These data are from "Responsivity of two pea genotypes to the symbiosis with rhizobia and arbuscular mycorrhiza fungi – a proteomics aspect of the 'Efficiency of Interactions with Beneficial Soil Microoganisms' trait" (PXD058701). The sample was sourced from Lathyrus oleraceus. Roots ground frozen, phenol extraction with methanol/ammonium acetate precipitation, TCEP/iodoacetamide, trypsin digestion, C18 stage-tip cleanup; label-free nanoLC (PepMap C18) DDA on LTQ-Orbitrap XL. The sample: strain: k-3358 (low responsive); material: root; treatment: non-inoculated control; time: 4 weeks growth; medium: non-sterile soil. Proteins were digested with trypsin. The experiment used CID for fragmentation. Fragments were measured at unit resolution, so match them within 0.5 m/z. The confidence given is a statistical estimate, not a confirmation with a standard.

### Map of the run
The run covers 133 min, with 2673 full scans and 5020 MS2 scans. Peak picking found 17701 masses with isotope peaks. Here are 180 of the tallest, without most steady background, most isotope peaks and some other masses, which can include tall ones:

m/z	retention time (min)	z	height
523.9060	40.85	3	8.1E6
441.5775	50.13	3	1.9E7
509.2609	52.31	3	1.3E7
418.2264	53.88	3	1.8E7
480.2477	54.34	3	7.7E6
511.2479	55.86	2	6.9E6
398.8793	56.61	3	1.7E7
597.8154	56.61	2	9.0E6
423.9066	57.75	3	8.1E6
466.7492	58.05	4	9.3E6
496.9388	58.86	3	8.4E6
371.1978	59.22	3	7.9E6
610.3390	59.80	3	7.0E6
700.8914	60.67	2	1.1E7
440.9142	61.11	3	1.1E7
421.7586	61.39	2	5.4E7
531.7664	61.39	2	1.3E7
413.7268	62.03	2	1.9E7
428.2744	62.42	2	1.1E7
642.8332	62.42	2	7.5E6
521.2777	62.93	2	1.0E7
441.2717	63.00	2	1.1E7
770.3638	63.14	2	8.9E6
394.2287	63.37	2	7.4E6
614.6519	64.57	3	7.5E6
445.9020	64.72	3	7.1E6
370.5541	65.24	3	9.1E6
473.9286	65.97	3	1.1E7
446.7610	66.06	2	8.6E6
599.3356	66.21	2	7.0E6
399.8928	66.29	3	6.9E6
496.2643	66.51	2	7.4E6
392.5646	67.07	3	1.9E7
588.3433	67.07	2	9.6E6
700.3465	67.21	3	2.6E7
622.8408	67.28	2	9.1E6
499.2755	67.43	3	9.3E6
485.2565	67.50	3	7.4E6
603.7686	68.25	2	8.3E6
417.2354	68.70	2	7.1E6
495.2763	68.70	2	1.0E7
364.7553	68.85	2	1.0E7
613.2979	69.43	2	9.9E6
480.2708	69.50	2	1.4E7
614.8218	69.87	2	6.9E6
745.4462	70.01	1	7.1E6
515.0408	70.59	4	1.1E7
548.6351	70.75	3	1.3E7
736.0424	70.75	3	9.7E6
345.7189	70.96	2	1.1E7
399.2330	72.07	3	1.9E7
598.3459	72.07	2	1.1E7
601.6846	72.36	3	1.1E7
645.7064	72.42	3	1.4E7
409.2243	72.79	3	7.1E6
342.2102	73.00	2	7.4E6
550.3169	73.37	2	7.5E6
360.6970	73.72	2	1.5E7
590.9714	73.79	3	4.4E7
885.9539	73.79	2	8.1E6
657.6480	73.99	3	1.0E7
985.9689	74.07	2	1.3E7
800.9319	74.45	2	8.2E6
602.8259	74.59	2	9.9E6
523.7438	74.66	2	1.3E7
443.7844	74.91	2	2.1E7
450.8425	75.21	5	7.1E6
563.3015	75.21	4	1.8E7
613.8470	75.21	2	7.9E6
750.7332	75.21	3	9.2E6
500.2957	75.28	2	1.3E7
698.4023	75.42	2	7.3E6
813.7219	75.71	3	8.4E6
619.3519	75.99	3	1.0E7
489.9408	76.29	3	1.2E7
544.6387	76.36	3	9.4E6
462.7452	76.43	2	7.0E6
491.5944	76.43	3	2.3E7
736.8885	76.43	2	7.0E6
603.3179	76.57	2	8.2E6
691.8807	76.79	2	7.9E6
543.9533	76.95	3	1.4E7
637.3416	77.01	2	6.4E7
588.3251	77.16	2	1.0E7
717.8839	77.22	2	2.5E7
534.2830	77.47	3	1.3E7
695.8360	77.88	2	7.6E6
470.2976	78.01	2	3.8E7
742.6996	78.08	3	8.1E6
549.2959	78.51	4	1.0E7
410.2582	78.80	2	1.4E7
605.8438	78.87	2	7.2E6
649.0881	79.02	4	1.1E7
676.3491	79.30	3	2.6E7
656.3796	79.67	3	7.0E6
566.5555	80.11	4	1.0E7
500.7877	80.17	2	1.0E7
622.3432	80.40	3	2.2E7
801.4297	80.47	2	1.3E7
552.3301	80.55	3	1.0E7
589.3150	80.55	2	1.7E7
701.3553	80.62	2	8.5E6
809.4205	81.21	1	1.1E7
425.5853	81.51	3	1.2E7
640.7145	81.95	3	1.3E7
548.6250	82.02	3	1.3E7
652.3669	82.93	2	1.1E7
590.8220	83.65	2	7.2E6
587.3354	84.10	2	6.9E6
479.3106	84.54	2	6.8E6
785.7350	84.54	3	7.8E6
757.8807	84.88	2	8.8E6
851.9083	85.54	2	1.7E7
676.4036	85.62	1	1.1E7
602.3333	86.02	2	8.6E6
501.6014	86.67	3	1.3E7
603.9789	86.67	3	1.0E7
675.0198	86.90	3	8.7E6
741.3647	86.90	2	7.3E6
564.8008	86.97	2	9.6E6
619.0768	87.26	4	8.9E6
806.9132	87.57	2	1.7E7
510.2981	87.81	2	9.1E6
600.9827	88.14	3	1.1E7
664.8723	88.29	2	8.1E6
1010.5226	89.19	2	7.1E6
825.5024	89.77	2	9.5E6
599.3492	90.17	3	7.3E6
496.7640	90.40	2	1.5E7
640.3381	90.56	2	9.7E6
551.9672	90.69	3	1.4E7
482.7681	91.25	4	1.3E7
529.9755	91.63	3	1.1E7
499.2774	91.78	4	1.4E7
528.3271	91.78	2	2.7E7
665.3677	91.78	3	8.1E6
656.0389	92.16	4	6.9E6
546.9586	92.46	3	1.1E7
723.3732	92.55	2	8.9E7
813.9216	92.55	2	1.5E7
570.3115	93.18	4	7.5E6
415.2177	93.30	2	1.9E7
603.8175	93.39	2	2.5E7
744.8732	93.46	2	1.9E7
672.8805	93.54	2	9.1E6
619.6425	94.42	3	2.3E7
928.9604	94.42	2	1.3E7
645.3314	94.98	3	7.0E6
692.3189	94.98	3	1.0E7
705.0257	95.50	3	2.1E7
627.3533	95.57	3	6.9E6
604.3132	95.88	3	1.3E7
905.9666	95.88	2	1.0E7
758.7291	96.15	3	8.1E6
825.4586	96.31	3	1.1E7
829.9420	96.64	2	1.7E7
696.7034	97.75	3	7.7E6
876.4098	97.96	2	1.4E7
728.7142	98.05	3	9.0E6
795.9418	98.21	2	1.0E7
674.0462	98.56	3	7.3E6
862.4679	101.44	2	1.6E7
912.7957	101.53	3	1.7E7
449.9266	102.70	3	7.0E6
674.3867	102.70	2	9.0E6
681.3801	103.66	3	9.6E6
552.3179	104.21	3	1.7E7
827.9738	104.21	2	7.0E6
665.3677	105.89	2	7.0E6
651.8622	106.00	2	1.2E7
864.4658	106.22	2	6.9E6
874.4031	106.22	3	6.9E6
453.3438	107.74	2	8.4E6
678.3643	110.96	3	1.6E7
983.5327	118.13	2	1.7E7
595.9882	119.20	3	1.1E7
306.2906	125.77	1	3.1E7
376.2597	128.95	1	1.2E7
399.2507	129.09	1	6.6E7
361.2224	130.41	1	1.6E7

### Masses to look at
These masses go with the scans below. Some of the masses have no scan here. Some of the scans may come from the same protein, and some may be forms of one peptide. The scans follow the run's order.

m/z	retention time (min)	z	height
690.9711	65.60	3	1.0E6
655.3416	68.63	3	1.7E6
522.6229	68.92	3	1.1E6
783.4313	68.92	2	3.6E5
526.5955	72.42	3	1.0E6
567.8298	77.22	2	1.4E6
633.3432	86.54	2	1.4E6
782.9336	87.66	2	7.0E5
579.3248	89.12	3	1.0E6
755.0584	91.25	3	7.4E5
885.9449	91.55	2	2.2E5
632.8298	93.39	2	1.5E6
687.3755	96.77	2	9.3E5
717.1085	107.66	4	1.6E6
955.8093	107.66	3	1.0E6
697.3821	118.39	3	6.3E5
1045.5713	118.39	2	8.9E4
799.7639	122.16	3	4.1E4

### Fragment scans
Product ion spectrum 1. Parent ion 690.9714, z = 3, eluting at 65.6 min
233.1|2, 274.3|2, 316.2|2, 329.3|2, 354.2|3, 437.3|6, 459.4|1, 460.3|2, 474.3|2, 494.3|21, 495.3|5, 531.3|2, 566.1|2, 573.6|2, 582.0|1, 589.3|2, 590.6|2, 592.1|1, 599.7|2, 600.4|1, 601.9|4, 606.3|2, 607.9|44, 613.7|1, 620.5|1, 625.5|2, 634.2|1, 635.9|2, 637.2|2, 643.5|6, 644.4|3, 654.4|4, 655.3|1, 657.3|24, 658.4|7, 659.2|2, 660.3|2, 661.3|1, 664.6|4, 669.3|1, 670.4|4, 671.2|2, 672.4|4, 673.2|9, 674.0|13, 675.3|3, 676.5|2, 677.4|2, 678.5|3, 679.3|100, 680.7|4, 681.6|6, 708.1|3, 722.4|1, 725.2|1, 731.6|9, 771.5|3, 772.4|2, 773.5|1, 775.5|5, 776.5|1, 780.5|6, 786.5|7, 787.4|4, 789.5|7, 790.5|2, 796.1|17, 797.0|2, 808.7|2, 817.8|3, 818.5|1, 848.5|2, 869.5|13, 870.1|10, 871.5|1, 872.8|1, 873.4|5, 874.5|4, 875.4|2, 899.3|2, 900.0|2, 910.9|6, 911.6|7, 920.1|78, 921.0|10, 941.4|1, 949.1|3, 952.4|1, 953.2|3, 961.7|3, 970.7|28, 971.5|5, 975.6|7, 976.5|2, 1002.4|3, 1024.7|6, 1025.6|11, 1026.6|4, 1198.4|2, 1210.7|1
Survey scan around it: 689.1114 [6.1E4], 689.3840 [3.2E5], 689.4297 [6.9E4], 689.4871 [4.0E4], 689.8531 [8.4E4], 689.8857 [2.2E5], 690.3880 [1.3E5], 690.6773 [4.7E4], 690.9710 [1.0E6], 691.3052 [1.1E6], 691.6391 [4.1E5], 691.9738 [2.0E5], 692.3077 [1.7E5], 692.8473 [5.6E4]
Peak annotations: {"y4": 494.3, "y5": 657.3, "y6": 786.5, "y7": 873.4, "y8": 1002.4, "y9^2": 566.1, "y11^2": 674.0, "y12^2": 731.6, "y13^2": 796.1, "y14^2": 869.5, "y15^2": 920.1, "y16^2": 970.7, "b2": 233.1, "b11^2": 643.5, "b13^2": 789.5, "b16^2": 949.1, "y15-H2O^3": 607.9, "y4 13C": 495.3, "y5 13C": 658.4, "y6 13C": 787.4, "y7 13C": 874.5}
Peptide candidates:
  MTTFEDSEKESEYGYVR - firm

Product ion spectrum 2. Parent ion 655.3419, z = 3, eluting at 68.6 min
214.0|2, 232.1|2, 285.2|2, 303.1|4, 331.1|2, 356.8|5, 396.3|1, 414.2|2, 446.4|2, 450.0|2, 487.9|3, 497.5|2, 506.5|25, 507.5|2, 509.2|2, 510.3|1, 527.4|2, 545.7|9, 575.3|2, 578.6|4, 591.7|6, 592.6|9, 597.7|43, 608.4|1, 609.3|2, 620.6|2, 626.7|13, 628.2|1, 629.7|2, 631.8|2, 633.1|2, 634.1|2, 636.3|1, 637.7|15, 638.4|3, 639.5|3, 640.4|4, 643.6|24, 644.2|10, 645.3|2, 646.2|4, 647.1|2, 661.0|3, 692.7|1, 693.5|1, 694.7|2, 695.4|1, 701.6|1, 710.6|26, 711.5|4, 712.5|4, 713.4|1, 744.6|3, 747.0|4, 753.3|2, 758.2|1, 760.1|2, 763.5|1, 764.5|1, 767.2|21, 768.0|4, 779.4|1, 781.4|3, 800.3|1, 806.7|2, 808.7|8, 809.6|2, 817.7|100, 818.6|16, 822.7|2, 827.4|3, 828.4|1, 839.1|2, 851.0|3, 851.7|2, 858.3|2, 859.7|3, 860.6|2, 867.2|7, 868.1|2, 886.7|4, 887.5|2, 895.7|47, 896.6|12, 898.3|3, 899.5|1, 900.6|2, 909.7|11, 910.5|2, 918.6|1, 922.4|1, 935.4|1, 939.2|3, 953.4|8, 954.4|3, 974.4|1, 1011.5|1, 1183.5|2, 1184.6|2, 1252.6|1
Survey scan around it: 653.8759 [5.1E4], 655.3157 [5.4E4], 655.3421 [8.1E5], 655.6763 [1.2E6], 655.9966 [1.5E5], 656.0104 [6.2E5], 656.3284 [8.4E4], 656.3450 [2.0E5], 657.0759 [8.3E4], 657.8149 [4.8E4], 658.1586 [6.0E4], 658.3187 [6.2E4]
Peak annotations: {"y4": 446.4, "y5": 575.3, "y6^2": 356.8, "y7": 827.4, "y8": 898.3, "y9^2": 506.5, "y11": 1183.5, "y11^2": 592.6, "y12^2": 661.0, "y13^2": 710.6, "y14^2": 767.2, "y15^2": 817.7, "y15^3": 545.7, "y16^2": 867.2, "y17^2": 895.7, "y17^3": 597.7, "y18^2": 939.2, "b4": 331.1, "b7": 644.2, "b8": 781.4, "b10": 953.4, "b18^2": 909.7, "b3-H2O": 214.0, "b6-H2O": 527.4, "b13^2 or y18^3": 626.7, "b7 13C": 645.3, "y7 13C": 828.4, "y8 13C": 899.5, "b10 13C": 954.4, "y11 13C": 1184.6}
Peptide candidates:
  SSGVTLVHGDLADHESLVK - firm

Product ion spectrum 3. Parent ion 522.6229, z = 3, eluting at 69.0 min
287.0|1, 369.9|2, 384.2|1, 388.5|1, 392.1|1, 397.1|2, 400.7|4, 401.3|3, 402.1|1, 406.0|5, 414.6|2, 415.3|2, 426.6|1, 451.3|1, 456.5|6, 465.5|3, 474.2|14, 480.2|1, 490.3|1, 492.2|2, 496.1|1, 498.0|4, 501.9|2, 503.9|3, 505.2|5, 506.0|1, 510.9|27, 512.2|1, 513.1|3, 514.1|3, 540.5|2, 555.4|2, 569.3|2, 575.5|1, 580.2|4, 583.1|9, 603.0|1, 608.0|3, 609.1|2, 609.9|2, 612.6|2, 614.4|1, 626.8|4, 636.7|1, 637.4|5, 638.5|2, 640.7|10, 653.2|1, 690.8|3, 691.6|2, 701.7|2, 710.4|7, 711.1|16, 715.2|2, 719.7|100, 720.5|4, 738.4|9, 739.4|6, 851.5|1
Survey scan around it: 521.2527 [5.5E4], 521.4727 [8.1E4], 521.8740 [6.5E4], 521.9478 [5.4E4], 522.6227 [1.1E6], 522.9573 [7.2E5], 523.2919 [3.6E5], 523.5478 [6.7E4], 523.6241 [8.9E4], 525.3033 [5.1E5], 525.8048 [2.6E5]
Peak annotations: {"y4": 474.2, "y5": 637.4, "y6": 738.4, "y10^2": 583.1, "y11^2": 640.7, "y12^2": 690.8, "y13^2": 719.7, "b9^2": 414.6, "y5 13C": 638.5, "y6 13C": 739.4}
Peptide candidates:
  GAGTDGQKITYTLIK - firm

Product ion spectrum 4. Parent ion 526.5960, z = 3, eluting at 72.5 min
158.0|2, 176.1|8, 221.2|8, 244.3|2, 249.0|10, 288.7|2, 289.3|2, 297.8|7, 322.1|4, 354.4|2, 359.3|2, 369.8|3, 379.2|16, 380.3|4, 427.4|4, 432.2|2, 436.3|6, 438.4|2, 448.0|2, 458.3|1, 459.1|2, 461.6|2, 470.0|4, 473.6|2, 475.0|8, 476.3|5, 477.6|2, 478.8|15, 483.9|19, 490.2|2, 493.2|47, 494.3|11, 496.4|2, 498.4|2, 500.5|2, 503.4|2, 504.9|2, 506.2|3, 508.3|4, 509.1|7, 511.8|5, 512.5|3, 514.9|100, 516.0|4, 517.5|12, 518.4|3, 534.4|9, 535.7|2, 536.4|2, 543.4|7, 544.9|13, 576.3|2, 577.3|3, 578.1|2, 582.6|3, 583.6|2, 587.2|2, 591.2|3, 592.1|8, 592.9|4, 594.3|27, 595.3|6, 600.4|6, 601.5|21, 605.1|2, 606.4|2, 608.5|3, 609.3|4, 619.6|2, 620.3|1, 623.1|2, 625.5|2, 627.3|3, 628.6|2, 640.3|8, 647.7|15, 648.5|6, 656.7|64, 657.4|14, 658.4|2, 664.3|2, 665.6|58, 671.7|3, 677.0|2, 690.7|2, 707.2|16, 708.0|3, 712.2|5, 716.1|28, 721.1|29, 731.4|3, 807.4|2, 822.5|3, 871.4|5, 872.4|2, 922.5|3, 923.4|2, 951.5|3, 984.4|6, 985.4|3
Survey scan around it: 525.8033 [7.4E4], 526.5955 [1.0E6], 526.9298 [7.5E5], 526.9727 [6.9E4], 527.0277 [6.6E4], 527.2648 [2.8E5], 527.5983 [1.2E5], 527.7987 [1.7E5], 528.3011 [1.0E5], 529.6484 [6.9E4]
Peak annotations: {"y2": 322.1, "y3": 379.2, "y4": 493.2, "y5": 594.3, "y7": 822.5, "y8": 951.5, "y9^2": 544.9, "y10^2": 601.5, "y11^2": 665.6, "y12^2": 716.1, "b2": 249.0, "b5": 627.3, "b7": 871.4, "b8": 984.4, "y5-H2O": 576.3, "b5-H2O": 609.3, "b8-H2O^2": 483.9, "b9-H2O^2": 534.4, "a2": 221.2, "y3 13C": 380.3, "y4 13C": 494.3, "y5 13C": 595.3, "b7 13C": 872.4, "b8 13C": 985.4}
Peptide candidates:
  FTQLHEDLTNGFR - firm

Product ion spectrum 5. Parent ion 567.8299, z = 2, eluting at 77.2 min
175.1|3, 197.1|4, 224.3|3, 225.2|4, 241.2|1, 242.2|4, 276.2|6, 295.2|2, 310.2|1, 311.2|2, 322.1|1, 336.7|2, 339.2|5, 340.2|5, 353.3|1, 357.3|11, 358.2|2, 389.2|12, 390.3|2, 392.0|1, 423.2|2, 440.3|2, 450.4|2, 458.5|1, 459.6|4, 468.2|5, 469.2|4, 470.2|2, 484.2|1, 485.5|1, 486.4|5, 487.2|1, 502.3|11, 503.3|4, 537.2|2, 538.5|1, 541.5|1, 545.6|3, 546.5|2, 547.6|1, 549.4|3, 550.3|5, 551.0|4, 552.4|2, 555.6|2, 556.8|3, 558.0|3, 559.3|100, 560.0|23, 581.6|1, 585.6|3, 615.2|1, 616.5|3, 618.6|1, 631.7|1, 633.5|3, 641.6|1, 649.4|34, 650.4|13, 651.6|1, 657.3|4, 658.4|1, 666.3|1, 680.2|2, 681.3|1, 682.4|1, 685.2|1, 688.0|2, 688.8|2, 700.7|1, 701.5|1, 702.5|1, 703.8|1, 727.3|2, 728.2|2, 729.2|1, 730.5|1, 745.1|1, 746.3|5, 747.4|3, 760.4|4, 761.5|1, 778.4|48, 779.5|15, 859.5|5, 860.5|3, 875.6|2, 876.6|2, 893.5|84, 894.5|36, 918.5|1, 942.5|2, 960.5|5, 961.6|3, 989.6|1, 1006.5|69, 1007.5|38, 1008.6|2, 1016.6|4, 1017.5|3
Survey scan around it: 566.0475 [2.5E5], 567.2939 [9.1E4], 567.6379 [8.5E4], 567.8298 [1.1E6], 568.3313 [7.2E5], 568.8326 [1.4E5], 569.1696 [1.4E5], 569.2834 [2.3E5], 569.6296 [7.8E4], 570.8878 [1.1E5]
Peak annotations: {"y1": 175.1, "y2": 276.2, "y3": 389.2, "y4": 502.3, "y5": 649.4, "y6": 778.4, "y7": 893.5, "y8": 1006.5, "b2": 242.2, "b3": 357.3, "b4": 486.4, "b6": 746.3, "b7": 859.5, "b8": 960.5, "y6-H2O": 760.4, "b2-H2O": 224.3, "b2-NH3": 225.2, "b3-H2O": 339.2, "b4-H2O": 468.2, "b8-H2O": 942.5, "b3 13C": 358.2, "y3 13C": 390.3, "b4 13C": 487.2, "y4 13C": 503.3, "y5 13C": 650.4, "b6 13C": 747.4, "y6-H2O 13C": 761.5, "y6 13C": 779.5, "b7 13C": 860.5, "y7 13C": 894.5, "b8 13C": 961.6, "y8 13C": 1007.5}
Peptide candidates:
  KLDEFLLTR - firm

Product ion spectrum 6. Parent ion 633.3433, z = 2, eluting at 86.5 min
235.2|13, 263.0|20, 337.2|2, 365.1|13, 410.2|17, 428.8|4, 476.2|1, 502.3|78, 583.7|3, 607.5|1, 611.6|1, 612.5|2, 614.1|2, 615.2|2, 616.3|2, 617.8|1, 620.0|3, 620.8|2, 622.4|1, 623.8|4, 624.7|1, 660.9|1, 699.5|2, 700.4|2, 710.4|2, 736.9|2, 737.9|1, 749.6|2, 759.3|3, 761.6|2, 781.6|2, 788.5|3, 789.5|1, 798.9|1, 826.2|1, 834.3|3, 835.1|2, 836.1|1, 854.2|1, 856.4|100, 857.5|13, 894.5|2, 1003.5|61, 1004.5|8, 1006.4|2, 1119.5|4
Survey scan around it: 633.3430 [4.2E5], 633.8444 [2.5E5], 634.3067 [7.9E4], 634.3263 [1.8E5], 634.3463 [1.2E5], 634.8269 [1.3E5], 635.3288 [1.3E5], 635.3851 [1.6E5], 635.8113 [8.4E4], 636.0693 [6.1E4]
Peak annotations: {"y6": 759.3, "y7": 856.4, "y7^2": 428.8, "y8": 1003.5, "y8^2": 502.3, "y9^2": 583.7, "b2": 263.0, "b3": 410.2, "b8": 1006.4, "b9": 1119.5, "a2": 235.2, "y7 13C": 857.5, "y8 13C": 1004.5}
Peptide candidates:
  VYFPEEQILK - firm

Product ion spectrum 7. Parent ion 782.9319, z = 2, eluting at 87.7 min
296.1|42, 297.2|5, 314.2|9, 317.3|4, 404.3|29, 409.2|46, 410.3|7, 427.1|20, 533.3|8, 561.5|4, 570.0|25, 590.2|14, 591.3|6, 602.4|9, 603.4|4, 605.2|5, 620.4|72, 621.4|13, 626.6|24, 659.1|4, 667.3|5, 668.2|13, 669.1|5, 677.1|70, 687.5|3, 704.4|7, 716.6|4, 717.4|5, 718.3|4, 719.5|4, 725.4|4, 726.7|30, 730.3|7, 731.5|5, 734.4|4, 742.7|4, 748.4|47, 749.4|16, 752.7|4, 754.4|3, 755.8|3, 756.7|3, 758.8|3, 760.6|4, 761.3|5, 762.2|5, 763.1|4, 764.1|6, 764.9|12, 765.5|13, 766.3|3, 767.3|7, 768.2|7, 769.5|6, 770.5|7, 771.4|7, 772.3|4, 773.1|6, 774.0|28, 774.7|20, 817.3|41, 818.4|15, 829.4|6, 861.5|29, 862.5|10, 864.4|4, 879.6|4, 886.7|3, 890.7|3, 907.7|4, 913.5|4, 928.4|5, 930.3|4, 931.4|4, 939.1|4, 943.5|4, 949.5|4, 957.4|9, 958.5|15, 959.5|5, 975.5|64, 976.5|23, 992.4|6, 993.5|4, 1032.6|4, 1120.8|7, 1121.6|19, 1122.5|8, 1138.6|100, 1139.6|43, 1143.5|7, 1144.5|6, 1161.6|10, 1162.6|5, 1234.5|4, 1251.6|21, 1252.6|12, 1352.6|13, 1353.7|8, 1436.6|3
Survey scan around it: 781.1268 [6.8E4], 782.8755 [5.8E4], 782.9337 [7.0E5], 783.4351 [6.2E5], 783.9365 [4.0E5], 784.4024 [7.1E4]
Peak annotations: {"y3": 317.3, "y4": 404.3, "y5": 533.3, "y6": 620.4, "y7": 748.4, "y8": 861.5, "y9": 975.5, "y10": 1138.6, "y10^2": 570.0, "y11": 1251.6, "y11^2": 626.6, "y12": 1352.6, "y12^2": 677.1, "y13^2": 726.7, "b3": 314.2, "b4": 427.1, "b5": 590.2, "b6": 704.4, "b7": 817.3, "b9": 1032.6, "b10": 1161.6, "y6-H2O": 602.4, "y9-NH3": 958.5, "y10-NH3": 1121.6, "b3-H2O": 296.1, "b4-H2O": 409.2, "b8-NH3": 928.4, "b10-H2O": 1143.5, "precursor-H2O^2": 774.0, "precursor-NH3^2": 774.7, "b4-H2O 13C": 410.3, "b5 13C": 591.3, "y6-H2O 13C": 603.4, "y6 13C": 621.4, "y7 13C": 749.4, "b7 13C": 818.4, "y8 13C": 862.5, "y9-NH3 13C": 959.5, "y9 13C": 976.5, "y10-NH3 13C": 1122.5, "y10 13C": 1139.6, "b10 13C": 1162.6, "y11 13C": 1252.6, "y12 13C": 1353.7}
Peptide candidates:
  [Acetyl]-AVTLYNLKSESGLK - firm

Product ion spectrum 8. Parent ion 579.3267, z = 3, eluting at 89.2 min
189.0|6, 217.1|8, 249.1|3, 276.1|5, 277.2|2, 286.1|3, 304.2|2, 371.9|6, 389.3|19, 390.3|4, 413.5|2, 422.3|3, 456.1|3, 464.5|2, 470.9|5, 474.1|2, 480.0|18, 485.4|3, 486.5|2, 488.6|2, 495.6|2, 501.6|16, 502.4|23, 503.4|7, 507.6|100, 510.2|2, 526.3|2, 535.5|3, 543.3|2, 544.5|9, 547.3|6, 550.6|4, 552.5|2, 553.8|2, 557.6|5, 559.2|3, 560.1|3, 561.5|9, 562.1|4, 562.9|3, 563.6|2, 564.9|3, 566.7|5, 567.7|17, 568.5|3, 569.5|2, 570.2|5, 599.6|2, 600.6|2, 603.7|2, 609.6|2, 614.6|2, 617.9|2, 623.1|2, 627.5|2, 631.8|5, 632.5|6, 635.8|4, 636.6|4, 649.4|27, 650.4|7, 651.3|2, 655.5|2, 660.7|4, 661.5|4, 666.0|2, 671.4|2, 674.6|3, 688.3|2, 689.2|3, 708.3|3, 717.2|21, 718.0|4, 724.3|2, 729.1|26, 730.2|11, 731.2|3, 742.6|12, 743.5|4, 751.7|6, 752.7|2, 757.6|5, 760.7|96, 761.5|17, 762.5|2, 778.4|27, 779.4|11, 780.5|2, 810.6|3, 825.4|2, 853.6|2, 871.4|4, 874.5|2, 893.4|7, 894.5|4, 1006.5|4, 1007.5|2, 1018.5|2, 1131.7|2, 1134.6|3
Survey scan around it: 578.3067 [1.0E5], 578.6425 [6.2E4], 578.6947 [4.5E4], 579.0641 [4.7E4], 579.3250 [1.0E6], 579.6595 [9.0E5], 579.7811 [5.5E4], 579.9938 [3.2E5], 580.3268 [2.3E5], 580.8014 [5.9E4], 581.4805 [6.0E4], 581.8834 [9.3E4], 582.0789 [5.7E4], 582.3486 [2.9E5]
Against scan 5, this peptide measures about 601.31 Da heavier. Shared peaks include that scan's y3, y4, y5, y6, y7 and y8.
Peak annotations: {"y3": 389.3, "y4": 502.4, "y5": 649.4, "y6": 778.4, "y7": 893.4, "y8": 1006.5, "y9": 1134.6, "y9^2": 567.7, "y10^2": 631.8, "y12^2": 717.2, "y13^2": 760.7, "y13^3": 507.6, "b2": 217.1, "b9^2": 480.0, "b10^2": 544.5, "y4-NH3": 485.4, "b3-H2O": 286.1, "y13-H2O^3 or y13-NH3^3": 501.6, "y3 13C": 390.3, "y4 13C": 503.4, "y5 13C": 650.4, "y6 13C": 779.4, "y7 13C": 894.5, "y8 13C": 1007.5}
Peptide candidates:
  SESGLKKLDEFLLTR - firm

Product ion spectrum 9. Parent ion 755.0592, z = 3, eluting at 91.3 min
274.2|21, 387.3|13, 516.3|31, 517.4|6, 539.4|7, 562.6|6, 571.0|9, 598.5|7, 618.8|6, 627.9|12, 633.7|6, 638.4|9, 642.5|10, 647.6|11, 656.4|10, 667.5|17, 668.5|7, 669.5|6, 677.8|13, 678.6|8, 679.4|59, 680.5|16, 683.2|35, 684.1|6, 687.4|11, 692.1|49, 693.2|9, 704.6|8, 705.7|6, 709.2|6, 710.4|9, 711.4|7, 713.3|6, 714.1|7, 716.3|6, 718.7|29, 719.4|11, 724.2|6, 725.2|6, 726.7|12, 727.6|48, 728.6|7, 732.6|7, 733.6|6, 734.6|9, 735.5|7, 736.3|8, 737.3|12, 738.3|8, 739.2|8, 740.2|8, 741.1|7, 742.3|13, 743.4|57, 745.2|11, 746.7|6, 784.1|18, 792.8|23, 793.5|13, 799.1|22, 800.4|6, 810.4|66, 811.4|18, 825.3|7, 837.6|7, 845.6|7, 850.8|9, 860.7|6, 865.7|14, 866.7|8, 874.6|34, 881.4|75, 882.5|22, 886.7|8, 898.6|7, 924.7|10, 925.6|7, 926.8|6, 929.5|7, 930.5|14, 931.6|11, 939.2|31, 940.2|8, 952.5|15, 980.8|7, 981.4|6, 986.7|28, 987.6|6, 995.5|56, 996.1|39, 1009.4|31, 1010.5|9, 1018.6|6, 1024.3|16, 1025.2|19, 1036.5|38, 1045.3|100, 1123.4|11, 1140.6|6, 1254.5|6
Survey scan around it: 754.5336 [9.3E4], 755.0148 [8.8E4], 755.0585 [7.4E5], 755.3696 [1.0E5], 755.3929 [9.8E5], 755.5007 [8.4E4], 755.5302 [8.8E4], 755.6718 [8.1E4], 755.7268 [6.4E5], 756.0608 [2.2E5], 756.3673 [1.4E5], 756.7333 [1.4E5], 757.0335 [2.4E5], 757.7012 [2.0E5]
Peak annotations: {"y2": 274.2, "y3": 387.3, "y4": 516.3, "y5": 679.4, "y6": 810.4, "y7": 881.4, "y9": 1009.4, "y10": 1123.4, "y13^2": 714.1, "y15^2": 799.1, "y20^2": 1018.6, "b7": 667.5, "b9": 837.6, "b12": 1140.6, "b12^2": 571.0, "b15^2": 692.1, "b16^2": 727.6, "b17^2": 792.8, "b18^2": 874.6, "b19^2": 939.2, "b20^2": 995.5, "b21^2": 1045.3, "b17-H2O^2": 784.1, "b20-H2O^2": 986.7, "y11^2 or b13^2": 627.9, "y12^2 or b14^2": 656.4, "y8 or b10": 952.5, "y4 13C": 517.4, "b7 13C": 668.5, "y5 13C": 680.5, "y6 13C": 811.4, "y7 13C": 882.5, "y9 13C": 1010.5}
Peptide candidates:
  KVSGPVVVADGMNGAAMYELVR - firm

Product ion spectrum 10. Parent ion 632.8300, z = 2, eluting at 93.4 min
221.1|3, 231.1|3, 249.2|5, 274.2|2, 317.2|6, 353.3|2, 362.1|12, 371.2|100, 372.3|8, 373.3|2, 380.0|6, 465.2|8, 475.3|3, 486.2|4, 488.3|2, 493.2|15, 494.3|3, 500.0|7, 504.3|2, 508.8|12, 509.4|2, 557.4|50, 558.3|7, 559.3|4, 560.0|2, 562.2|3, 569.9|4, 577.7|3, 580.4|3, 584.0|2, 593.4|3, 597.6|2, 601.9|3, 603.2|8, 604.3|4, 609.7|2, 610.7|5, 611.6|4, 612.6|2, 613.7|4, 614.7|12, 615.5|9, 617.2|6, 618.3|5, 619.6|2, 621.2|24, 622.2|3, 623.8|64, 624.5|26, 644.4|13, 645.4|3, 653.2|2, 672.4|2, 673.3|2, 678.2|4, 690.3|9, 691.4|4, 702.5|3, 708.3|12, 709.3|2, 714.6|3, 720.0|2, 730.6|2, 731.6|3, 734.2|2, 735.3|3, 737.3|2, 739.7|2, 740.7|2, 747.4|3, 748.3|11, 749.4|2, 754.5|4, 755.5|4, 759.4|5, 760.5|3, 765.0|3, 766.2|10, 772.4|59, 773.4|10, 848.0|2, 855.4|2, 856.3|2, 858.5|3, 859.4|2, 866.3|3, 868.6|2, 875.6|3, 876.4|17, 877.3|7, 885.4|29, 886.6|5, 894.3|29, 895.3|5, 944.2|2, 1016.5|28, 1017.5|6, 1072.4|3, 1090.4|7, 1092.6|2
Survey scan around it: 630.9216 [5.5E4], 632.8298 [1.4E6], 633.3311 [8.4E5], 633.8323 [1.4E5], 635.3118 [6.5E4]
Peak annotations: {"y2": 274.2, "y3": 371.2, "y4": 557.4, "y5": 644.4, "y6": 772.4, "y7": 885.4, "y8": 1016.5, "y8^2": 508.8, "b2": 249.2, "b4": 493.2, "b5": 621.2, "b6": 708.3, "b7": 894.3, "b9": 1090.4, "b2-H2O": 231.1, "b3-H2O": 362.1, "b5-H2O": 603.2, "b6-H2O": 690.3, "b7-H2O": 876.4, "a2": 221.1, "a4": 465.2, "precursor-H2O^2": 623.8, "y3 13C": 372.3, "b4 13C": 494.3, "y4 13C": 558.3, "b5 13C": 622.2, "y5 13C": 645.4, "b6 13C": 709.3, "y6 13C": 773.4, "y7 13C": 886.6, "b7 13C": 895.3, "y8 13C": 1017.5}
Peptide candidates:
  FTMLQSWPVR - firm

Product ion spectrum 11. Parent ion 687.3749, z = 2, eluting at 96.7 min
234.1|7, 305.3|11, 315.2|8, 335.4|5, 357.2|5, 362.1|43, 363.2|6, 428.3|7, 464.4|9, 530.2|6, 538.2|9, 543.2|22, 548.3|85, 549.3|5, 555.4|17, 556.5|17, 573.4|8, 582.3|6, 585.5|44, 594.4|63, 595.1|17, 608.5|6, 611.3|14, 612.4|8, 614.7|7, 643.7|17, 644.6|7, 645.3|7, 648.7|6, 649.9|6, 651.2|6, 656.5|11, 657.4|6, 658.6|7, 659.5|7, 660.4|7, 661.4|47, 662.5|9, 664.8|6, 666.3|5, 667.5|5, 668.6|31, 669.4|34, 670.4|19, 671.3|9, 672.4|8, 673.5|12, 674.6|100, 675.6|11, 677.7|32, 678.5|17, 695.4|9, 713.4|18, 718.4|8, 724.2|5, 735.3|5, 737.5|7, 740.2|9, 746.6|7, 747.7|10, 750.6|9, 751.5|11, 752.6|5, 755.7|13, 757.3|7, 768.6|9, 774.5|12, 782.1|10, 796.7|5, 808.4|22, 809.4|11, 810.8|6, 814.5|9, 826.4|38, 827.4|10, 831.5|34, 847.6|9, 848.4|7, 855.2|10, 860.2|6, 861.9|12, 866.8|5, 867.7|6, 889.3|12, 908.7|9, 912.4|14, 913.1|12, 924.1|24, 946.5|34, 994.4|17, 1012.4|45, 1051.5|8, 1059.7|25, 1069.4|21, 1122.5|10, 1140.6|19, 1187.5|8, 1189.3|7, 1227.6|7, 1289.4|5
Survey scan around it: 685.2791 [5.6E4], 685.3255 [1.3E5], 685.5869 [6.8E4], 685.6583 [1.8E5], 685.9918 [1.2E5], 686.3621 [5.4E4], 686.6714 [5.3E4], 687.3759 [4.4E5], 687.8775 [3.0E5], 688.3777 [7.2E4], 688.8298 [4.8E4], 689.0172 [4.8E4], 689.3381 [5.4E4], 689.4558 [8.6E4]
Peak annotations: {"y2": 234.1, "y3": 305.3, "y4": 362.1, "y5": 548.3, "y6": 661.4, "y7": 774.5, "y8": 831.5, "y9": 946.5, "y10": 1059.7, "y11": 1187.5, "y11^2": 594.4, "b3": 315.2, "b4": 428.3, "b5": 543.2, "b7": 713.4, "b8": 826.4, "b9": 1012.4, "b10": 1069.4, "b11": 1140.6, "b12": 1227.6, "y11-H2O^2": 585.5, "b6-H2O": 582.3, "b7-H2O": 695.4, "b8-H2O": 808.4, "b10-H2O": 1051.5, "y4 13C": 363.2, "y5 13C": 549.3, "y6 13C": 662.5, "b8 13C": 827.4}
Peptide candidates:
  SVQLDGLLWGASK - firm

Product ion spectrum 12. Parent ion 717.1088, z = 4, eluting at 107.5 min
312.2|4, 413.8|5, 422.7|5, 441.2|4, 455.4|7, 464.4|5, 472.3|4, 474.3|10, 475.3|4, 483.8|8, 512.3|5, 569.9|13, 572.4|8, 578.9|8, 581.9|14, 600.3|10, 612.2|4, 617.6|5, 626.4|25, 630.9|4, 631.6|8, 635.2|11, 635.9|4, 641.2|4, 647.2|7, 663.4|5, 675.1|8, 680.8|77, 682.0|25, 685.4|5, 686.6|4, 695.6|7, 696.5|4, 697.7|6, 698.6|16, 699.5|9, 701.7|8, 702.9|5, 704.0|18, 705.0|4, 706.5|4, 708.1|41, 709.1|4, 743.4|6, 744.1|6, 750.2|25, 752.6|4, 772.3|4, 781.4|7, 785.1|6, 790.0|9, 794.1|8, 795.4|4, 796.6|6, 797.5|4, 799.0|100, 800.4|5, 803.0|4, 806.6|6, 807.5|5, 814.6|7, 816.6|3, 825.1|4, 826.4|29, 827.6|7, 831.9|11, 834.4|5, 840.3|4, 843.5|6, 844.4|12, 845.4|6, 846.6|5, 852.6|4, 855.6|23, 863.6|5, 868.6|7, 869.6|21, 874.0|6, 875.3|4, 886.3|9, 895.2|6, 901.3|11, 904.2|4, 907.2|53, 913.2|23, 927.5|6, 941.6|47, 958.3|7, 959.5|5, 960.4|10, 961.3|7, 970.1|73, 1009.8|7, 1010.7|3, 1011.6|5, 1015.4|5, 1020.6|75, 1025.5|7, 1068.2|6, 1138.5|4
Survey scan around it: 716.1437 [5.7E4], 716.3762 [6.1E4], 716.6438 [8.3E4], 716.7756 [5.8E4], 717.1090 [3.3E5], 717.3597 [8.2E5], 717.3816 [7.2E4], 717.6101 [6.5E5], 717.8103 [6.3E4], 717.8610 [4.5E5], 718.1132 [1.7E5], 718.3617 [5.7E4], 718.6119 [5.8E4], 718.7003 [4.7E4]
Peak annotations: {"y2": 312.2, "y3": 441.2, "y6": 772.3, "y7": 886.3, "y8": 1015.4, "y9^2": 581.9, "y10^2": 631.6, "y13^2": 799.0, "y14^2": 855.6, "y15^2": 913.2, "y16^2": 941.6, "y17^2": 970.1, "y18^2": 1020.6, "y18^3": 680.8, "b6": 600.3, "b8": 826.4, "b9": 927.5, "b13^2": 635.2, "y13-H2O^2": 790.0, "b13-H2O^2": 626.4, "b14-H2O^2": 708.1, "b8 13C": 827.6}
Peptide candidates:
  KIGEGDLLTGGDLYATVFENSLMEHR - firm

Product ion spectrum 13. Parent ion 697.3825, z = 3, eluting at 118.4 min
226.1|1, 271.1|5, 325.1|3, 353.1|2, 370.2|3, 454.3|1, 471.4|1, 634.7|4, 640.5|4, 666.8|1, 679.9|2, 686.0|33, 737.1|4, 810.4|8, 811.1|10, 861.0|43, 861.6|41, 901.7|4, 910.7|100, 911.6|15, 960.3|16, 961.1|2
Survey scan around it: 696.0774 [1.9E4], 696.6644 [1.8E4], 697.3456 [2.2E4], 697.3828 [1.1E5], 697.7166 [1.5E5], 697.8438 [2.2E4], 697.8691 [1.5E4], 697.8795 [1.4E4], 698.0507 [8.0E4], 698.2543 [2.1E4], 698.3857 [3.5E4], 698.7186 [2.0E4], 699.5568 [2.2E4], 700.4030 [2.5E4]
Peak annotations: {"y11^2": 679.9, "y12^2": 737.1, "y13^2": 810.4, "y14^2": 861.0, "y15^2": 910.7, "y16^2": 960.3, "y16^3": 640.5, "b3": 271.1, "b4": 370.2, "b5": 471.4, "y15-H2O^2": 901.7, "b4-NH3": 353.1}
Peptide candidates:
  GNVVTFNELVSIWENKIK - good

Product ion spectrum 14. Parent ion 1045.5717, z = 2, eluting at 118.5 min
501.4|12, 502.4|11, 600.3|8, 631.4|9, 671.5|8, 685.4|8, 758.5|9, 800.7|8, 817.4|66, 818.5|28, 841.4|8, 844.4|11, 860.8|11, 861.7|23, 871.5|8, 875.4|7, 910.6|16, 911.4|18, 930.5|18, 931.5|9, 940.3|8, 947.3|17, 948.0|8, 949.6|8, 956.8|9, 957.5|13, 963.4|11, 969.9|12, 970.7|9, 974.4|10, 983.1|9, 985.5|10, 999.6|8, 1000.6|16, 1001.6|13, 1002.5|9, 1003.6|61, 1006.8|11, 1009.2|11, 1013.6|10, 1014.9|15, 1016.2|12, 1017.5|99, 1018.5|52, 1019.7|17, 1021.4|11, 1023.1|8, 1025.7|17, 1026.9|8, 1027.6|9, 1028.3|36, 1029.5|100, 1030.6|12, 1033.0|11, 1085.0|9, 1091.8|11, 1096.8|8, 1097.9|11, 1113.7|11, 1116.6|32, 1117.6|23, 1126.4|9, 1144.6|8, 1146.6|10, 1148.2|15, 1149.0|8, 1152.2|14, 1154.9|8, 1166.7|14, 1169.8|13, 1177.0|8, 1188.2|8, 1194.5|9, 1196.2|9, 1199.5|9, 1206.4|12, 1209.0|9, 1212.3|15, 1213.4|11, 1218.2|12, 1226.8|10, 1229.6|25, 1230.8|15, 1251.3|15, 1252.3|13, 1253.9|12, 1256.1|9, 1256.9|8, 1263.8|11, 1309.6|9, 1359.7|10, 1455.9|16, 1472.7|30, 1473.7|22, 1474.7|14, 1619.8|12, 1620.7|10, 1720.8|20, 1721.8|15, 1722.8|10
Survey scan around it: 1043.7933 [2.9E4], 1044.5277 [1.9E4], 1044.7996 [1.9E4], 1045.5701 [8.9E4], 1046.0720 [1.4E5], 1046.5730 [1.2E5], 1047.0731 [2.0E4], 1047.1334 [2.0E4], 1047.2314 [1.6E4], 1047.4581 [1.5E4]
Peak annotations: {"y5": 631.4, "y6": 817.4, "y7": 930.5, "y8": 1017.5, "y9": 1116.6, "y10": 1229.6, "y12": 1472.7, "y13": 1619.8, "y14": 1720.8, "y15^2": 910.6, "b9": 974.4, "b6-H2O": 600.3, "b8-NH3": 844.4, "y6 13C": 818.5, "y7 13C": 931.5, "y8 13C": 1018.5, "y9 13C": 1117.6, "y10 13C": 1230.8, "y12 13C": 1473.7, "y13 13C": 1620.7, "y14 13C": 1721.8}
Peptide candidates:
  GNVVTFNELVSIWENKIK - firm

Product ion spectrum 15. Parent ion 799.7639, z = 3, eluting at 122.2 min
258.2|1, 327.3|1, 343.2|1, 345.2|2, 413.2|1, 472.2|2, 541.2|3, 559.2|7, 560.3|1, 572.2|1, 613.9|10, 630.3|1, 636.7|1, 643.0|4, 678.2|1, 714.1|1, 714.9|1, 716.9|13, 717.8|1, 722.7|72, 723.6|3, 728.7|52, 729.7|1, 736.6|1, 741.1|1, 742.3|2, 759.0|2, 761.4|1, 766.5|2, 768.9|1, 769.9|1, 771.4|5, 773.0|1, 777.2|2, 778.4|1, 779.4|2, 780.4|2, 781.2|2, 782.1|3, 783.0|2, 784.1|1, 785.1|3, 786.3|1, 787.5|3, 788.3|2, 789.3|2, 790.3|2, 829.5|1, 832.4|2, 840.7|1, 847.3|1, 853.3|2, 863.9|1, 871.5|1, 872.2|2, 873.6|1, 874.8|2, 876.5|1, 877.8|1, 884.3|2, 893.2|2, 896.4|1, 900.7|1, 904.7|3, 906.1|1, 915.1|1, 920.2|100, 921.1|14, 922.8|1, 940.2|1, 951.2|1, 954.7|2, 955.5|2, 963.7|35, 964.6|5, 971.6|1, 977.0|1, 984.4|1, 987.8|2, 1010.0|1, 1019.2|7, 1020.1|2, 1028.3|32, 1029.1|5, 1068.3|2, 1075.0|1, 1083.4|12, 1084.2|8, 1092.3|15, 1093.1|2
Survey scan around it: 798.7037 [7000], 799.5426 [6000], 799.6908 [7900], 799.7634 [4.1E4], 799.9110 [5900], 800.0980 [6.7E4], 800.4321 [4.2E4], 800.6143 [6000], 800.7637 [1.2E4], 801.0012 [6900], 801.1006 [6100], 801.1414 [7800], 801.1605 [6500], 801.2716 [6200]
Peak annotations: {"y7": 771.4, "y8": 884.3, "y17^2": 920.2, "y17^3": 613.9, "y18^2": 963.7, "y19^2": 1028.3, "y20^2": 1092.3, "y20^3": 728.7, "b5-H2O": 541.2, "y20-H2O^2 or y20-NH3^2": 1083.4}
Peptide candidates:
  TIQESPFPANLMLALGHSMLVK - firm

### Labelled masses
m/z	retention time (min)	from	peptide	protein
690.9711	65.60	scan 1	MTTFEDSEKESEYGYVR	V-type proton ATPase catalytic subunit A (A0A9D4VYX9)
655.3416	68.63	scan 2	SSGVTLVHGDLADHESLVK	Phenylcoumaran benzylic ether reductase Betv6 (A0A9D5BCX8)
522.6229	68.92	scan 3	GAGTDGQKITYTLIK	V-type proton ATPase catalytic subunit A (A0A9D4VYX9)
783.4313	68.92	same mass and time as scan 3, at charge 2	GAGTDGQKITYTLIK	V-type proton ATPase catalytic subunit A (A0A9D4VYX9)
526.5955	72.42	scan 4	FTQLHEDLTNGFR	V-type proton ATPase catalytic subunit A (A0A9D4VYX9)
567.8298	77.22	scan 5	KLDEFLLTR	Translation elongation factor EF1B beta/delta subunit guanine nucleotide exchange domain-containing protein (A0A9D4X5T2)
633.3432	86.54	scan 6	VYFPEEQILK	Phenylcoumaran benzylic ether reductase Betv6 (A0A9D5BCX8)
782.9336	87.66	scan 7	[Acetyl]-AVTLYNLKSESGLK	Translation elongation factor EF1B beta/delta subunit guanine nucleotide exchange domain-containing protein (A0A9D4X5T2)
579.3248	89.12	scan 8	SESGLKKLDEFLLTR	Translation elongation factor EF1B beta/delta subunit guanine nucleotide exchange domain-containing protein (A0A9D4X5T2)
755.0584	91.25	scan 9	KVSGPVVVADGMNGAAMYELVR	V-type proton ATPase catalytic subunit A (A0A9D4VYX9)
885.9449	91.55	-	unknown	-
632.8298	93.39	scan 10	FTMLQSWPVR	V-type proton ATPase catalytic subunit A (A0A9D4VYX9)
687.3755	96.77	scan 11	SVQLDGLLWGASK	a variant or close relative of Translation elongation factor EF1B beta/delta subunit guanine nucleotide exchange domain-containing protein (A0A9D4X5T2)
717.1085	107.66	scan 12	KIGEGDLLTGGDLYATVFENSLMEHR	V-type proton ATPase catalytic subunit A (A0A9D4VYX9)
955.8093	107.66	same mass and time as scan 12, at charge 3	KIGEGDLLTGGDLYATVFENSLMEHR	V-type proton ATPase catalytic subunit A (A0A9D4VYX9)
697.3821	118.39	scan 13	GNVVTFNELVSIWENKIK	Phenylcoumaran benzylic ether reductase Betv6 (A0A9D5BCX8)
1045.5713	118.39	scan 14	GNVVTFNELVSIWENKIK	Phenylcoumaran benzylic ether reductase Betv6 (A0A9D5BCX8)
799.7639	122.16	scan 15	TIQESPFPANLMLALGHSMLVK	Phenylcoumaran benzylic ether reductase Betv6 (A0A9D5BCX8)

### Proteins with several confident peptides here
- Scans 1, 3, 4, 9, 10 and 12: 6 peptides of V-type proton ATPase catalytic subunit A (KIW84_076861, A0A9D4VYX9). These scans cover residues 9-47, 142-167, 205-214, 561-575 and 604-616 of its 623 residues.
- Scans 2, 6, 13, 14 and 15: 4 peptides of Phenylcoumaran benzylic ether reductase Betv6 (KIW84_024590, A0A9D5BCX8). These scans cover residues 54-72, 218-235 and 241-272 of its 308 residues.
- Scans 5, 7, 8 and 11: 4 peptides of Translation elongation factor EF1B beta/delta subunit guanine nucleotide exchange domain-containing protein (KIW84_040318, A0A9D4X5T2) or of its close relatives.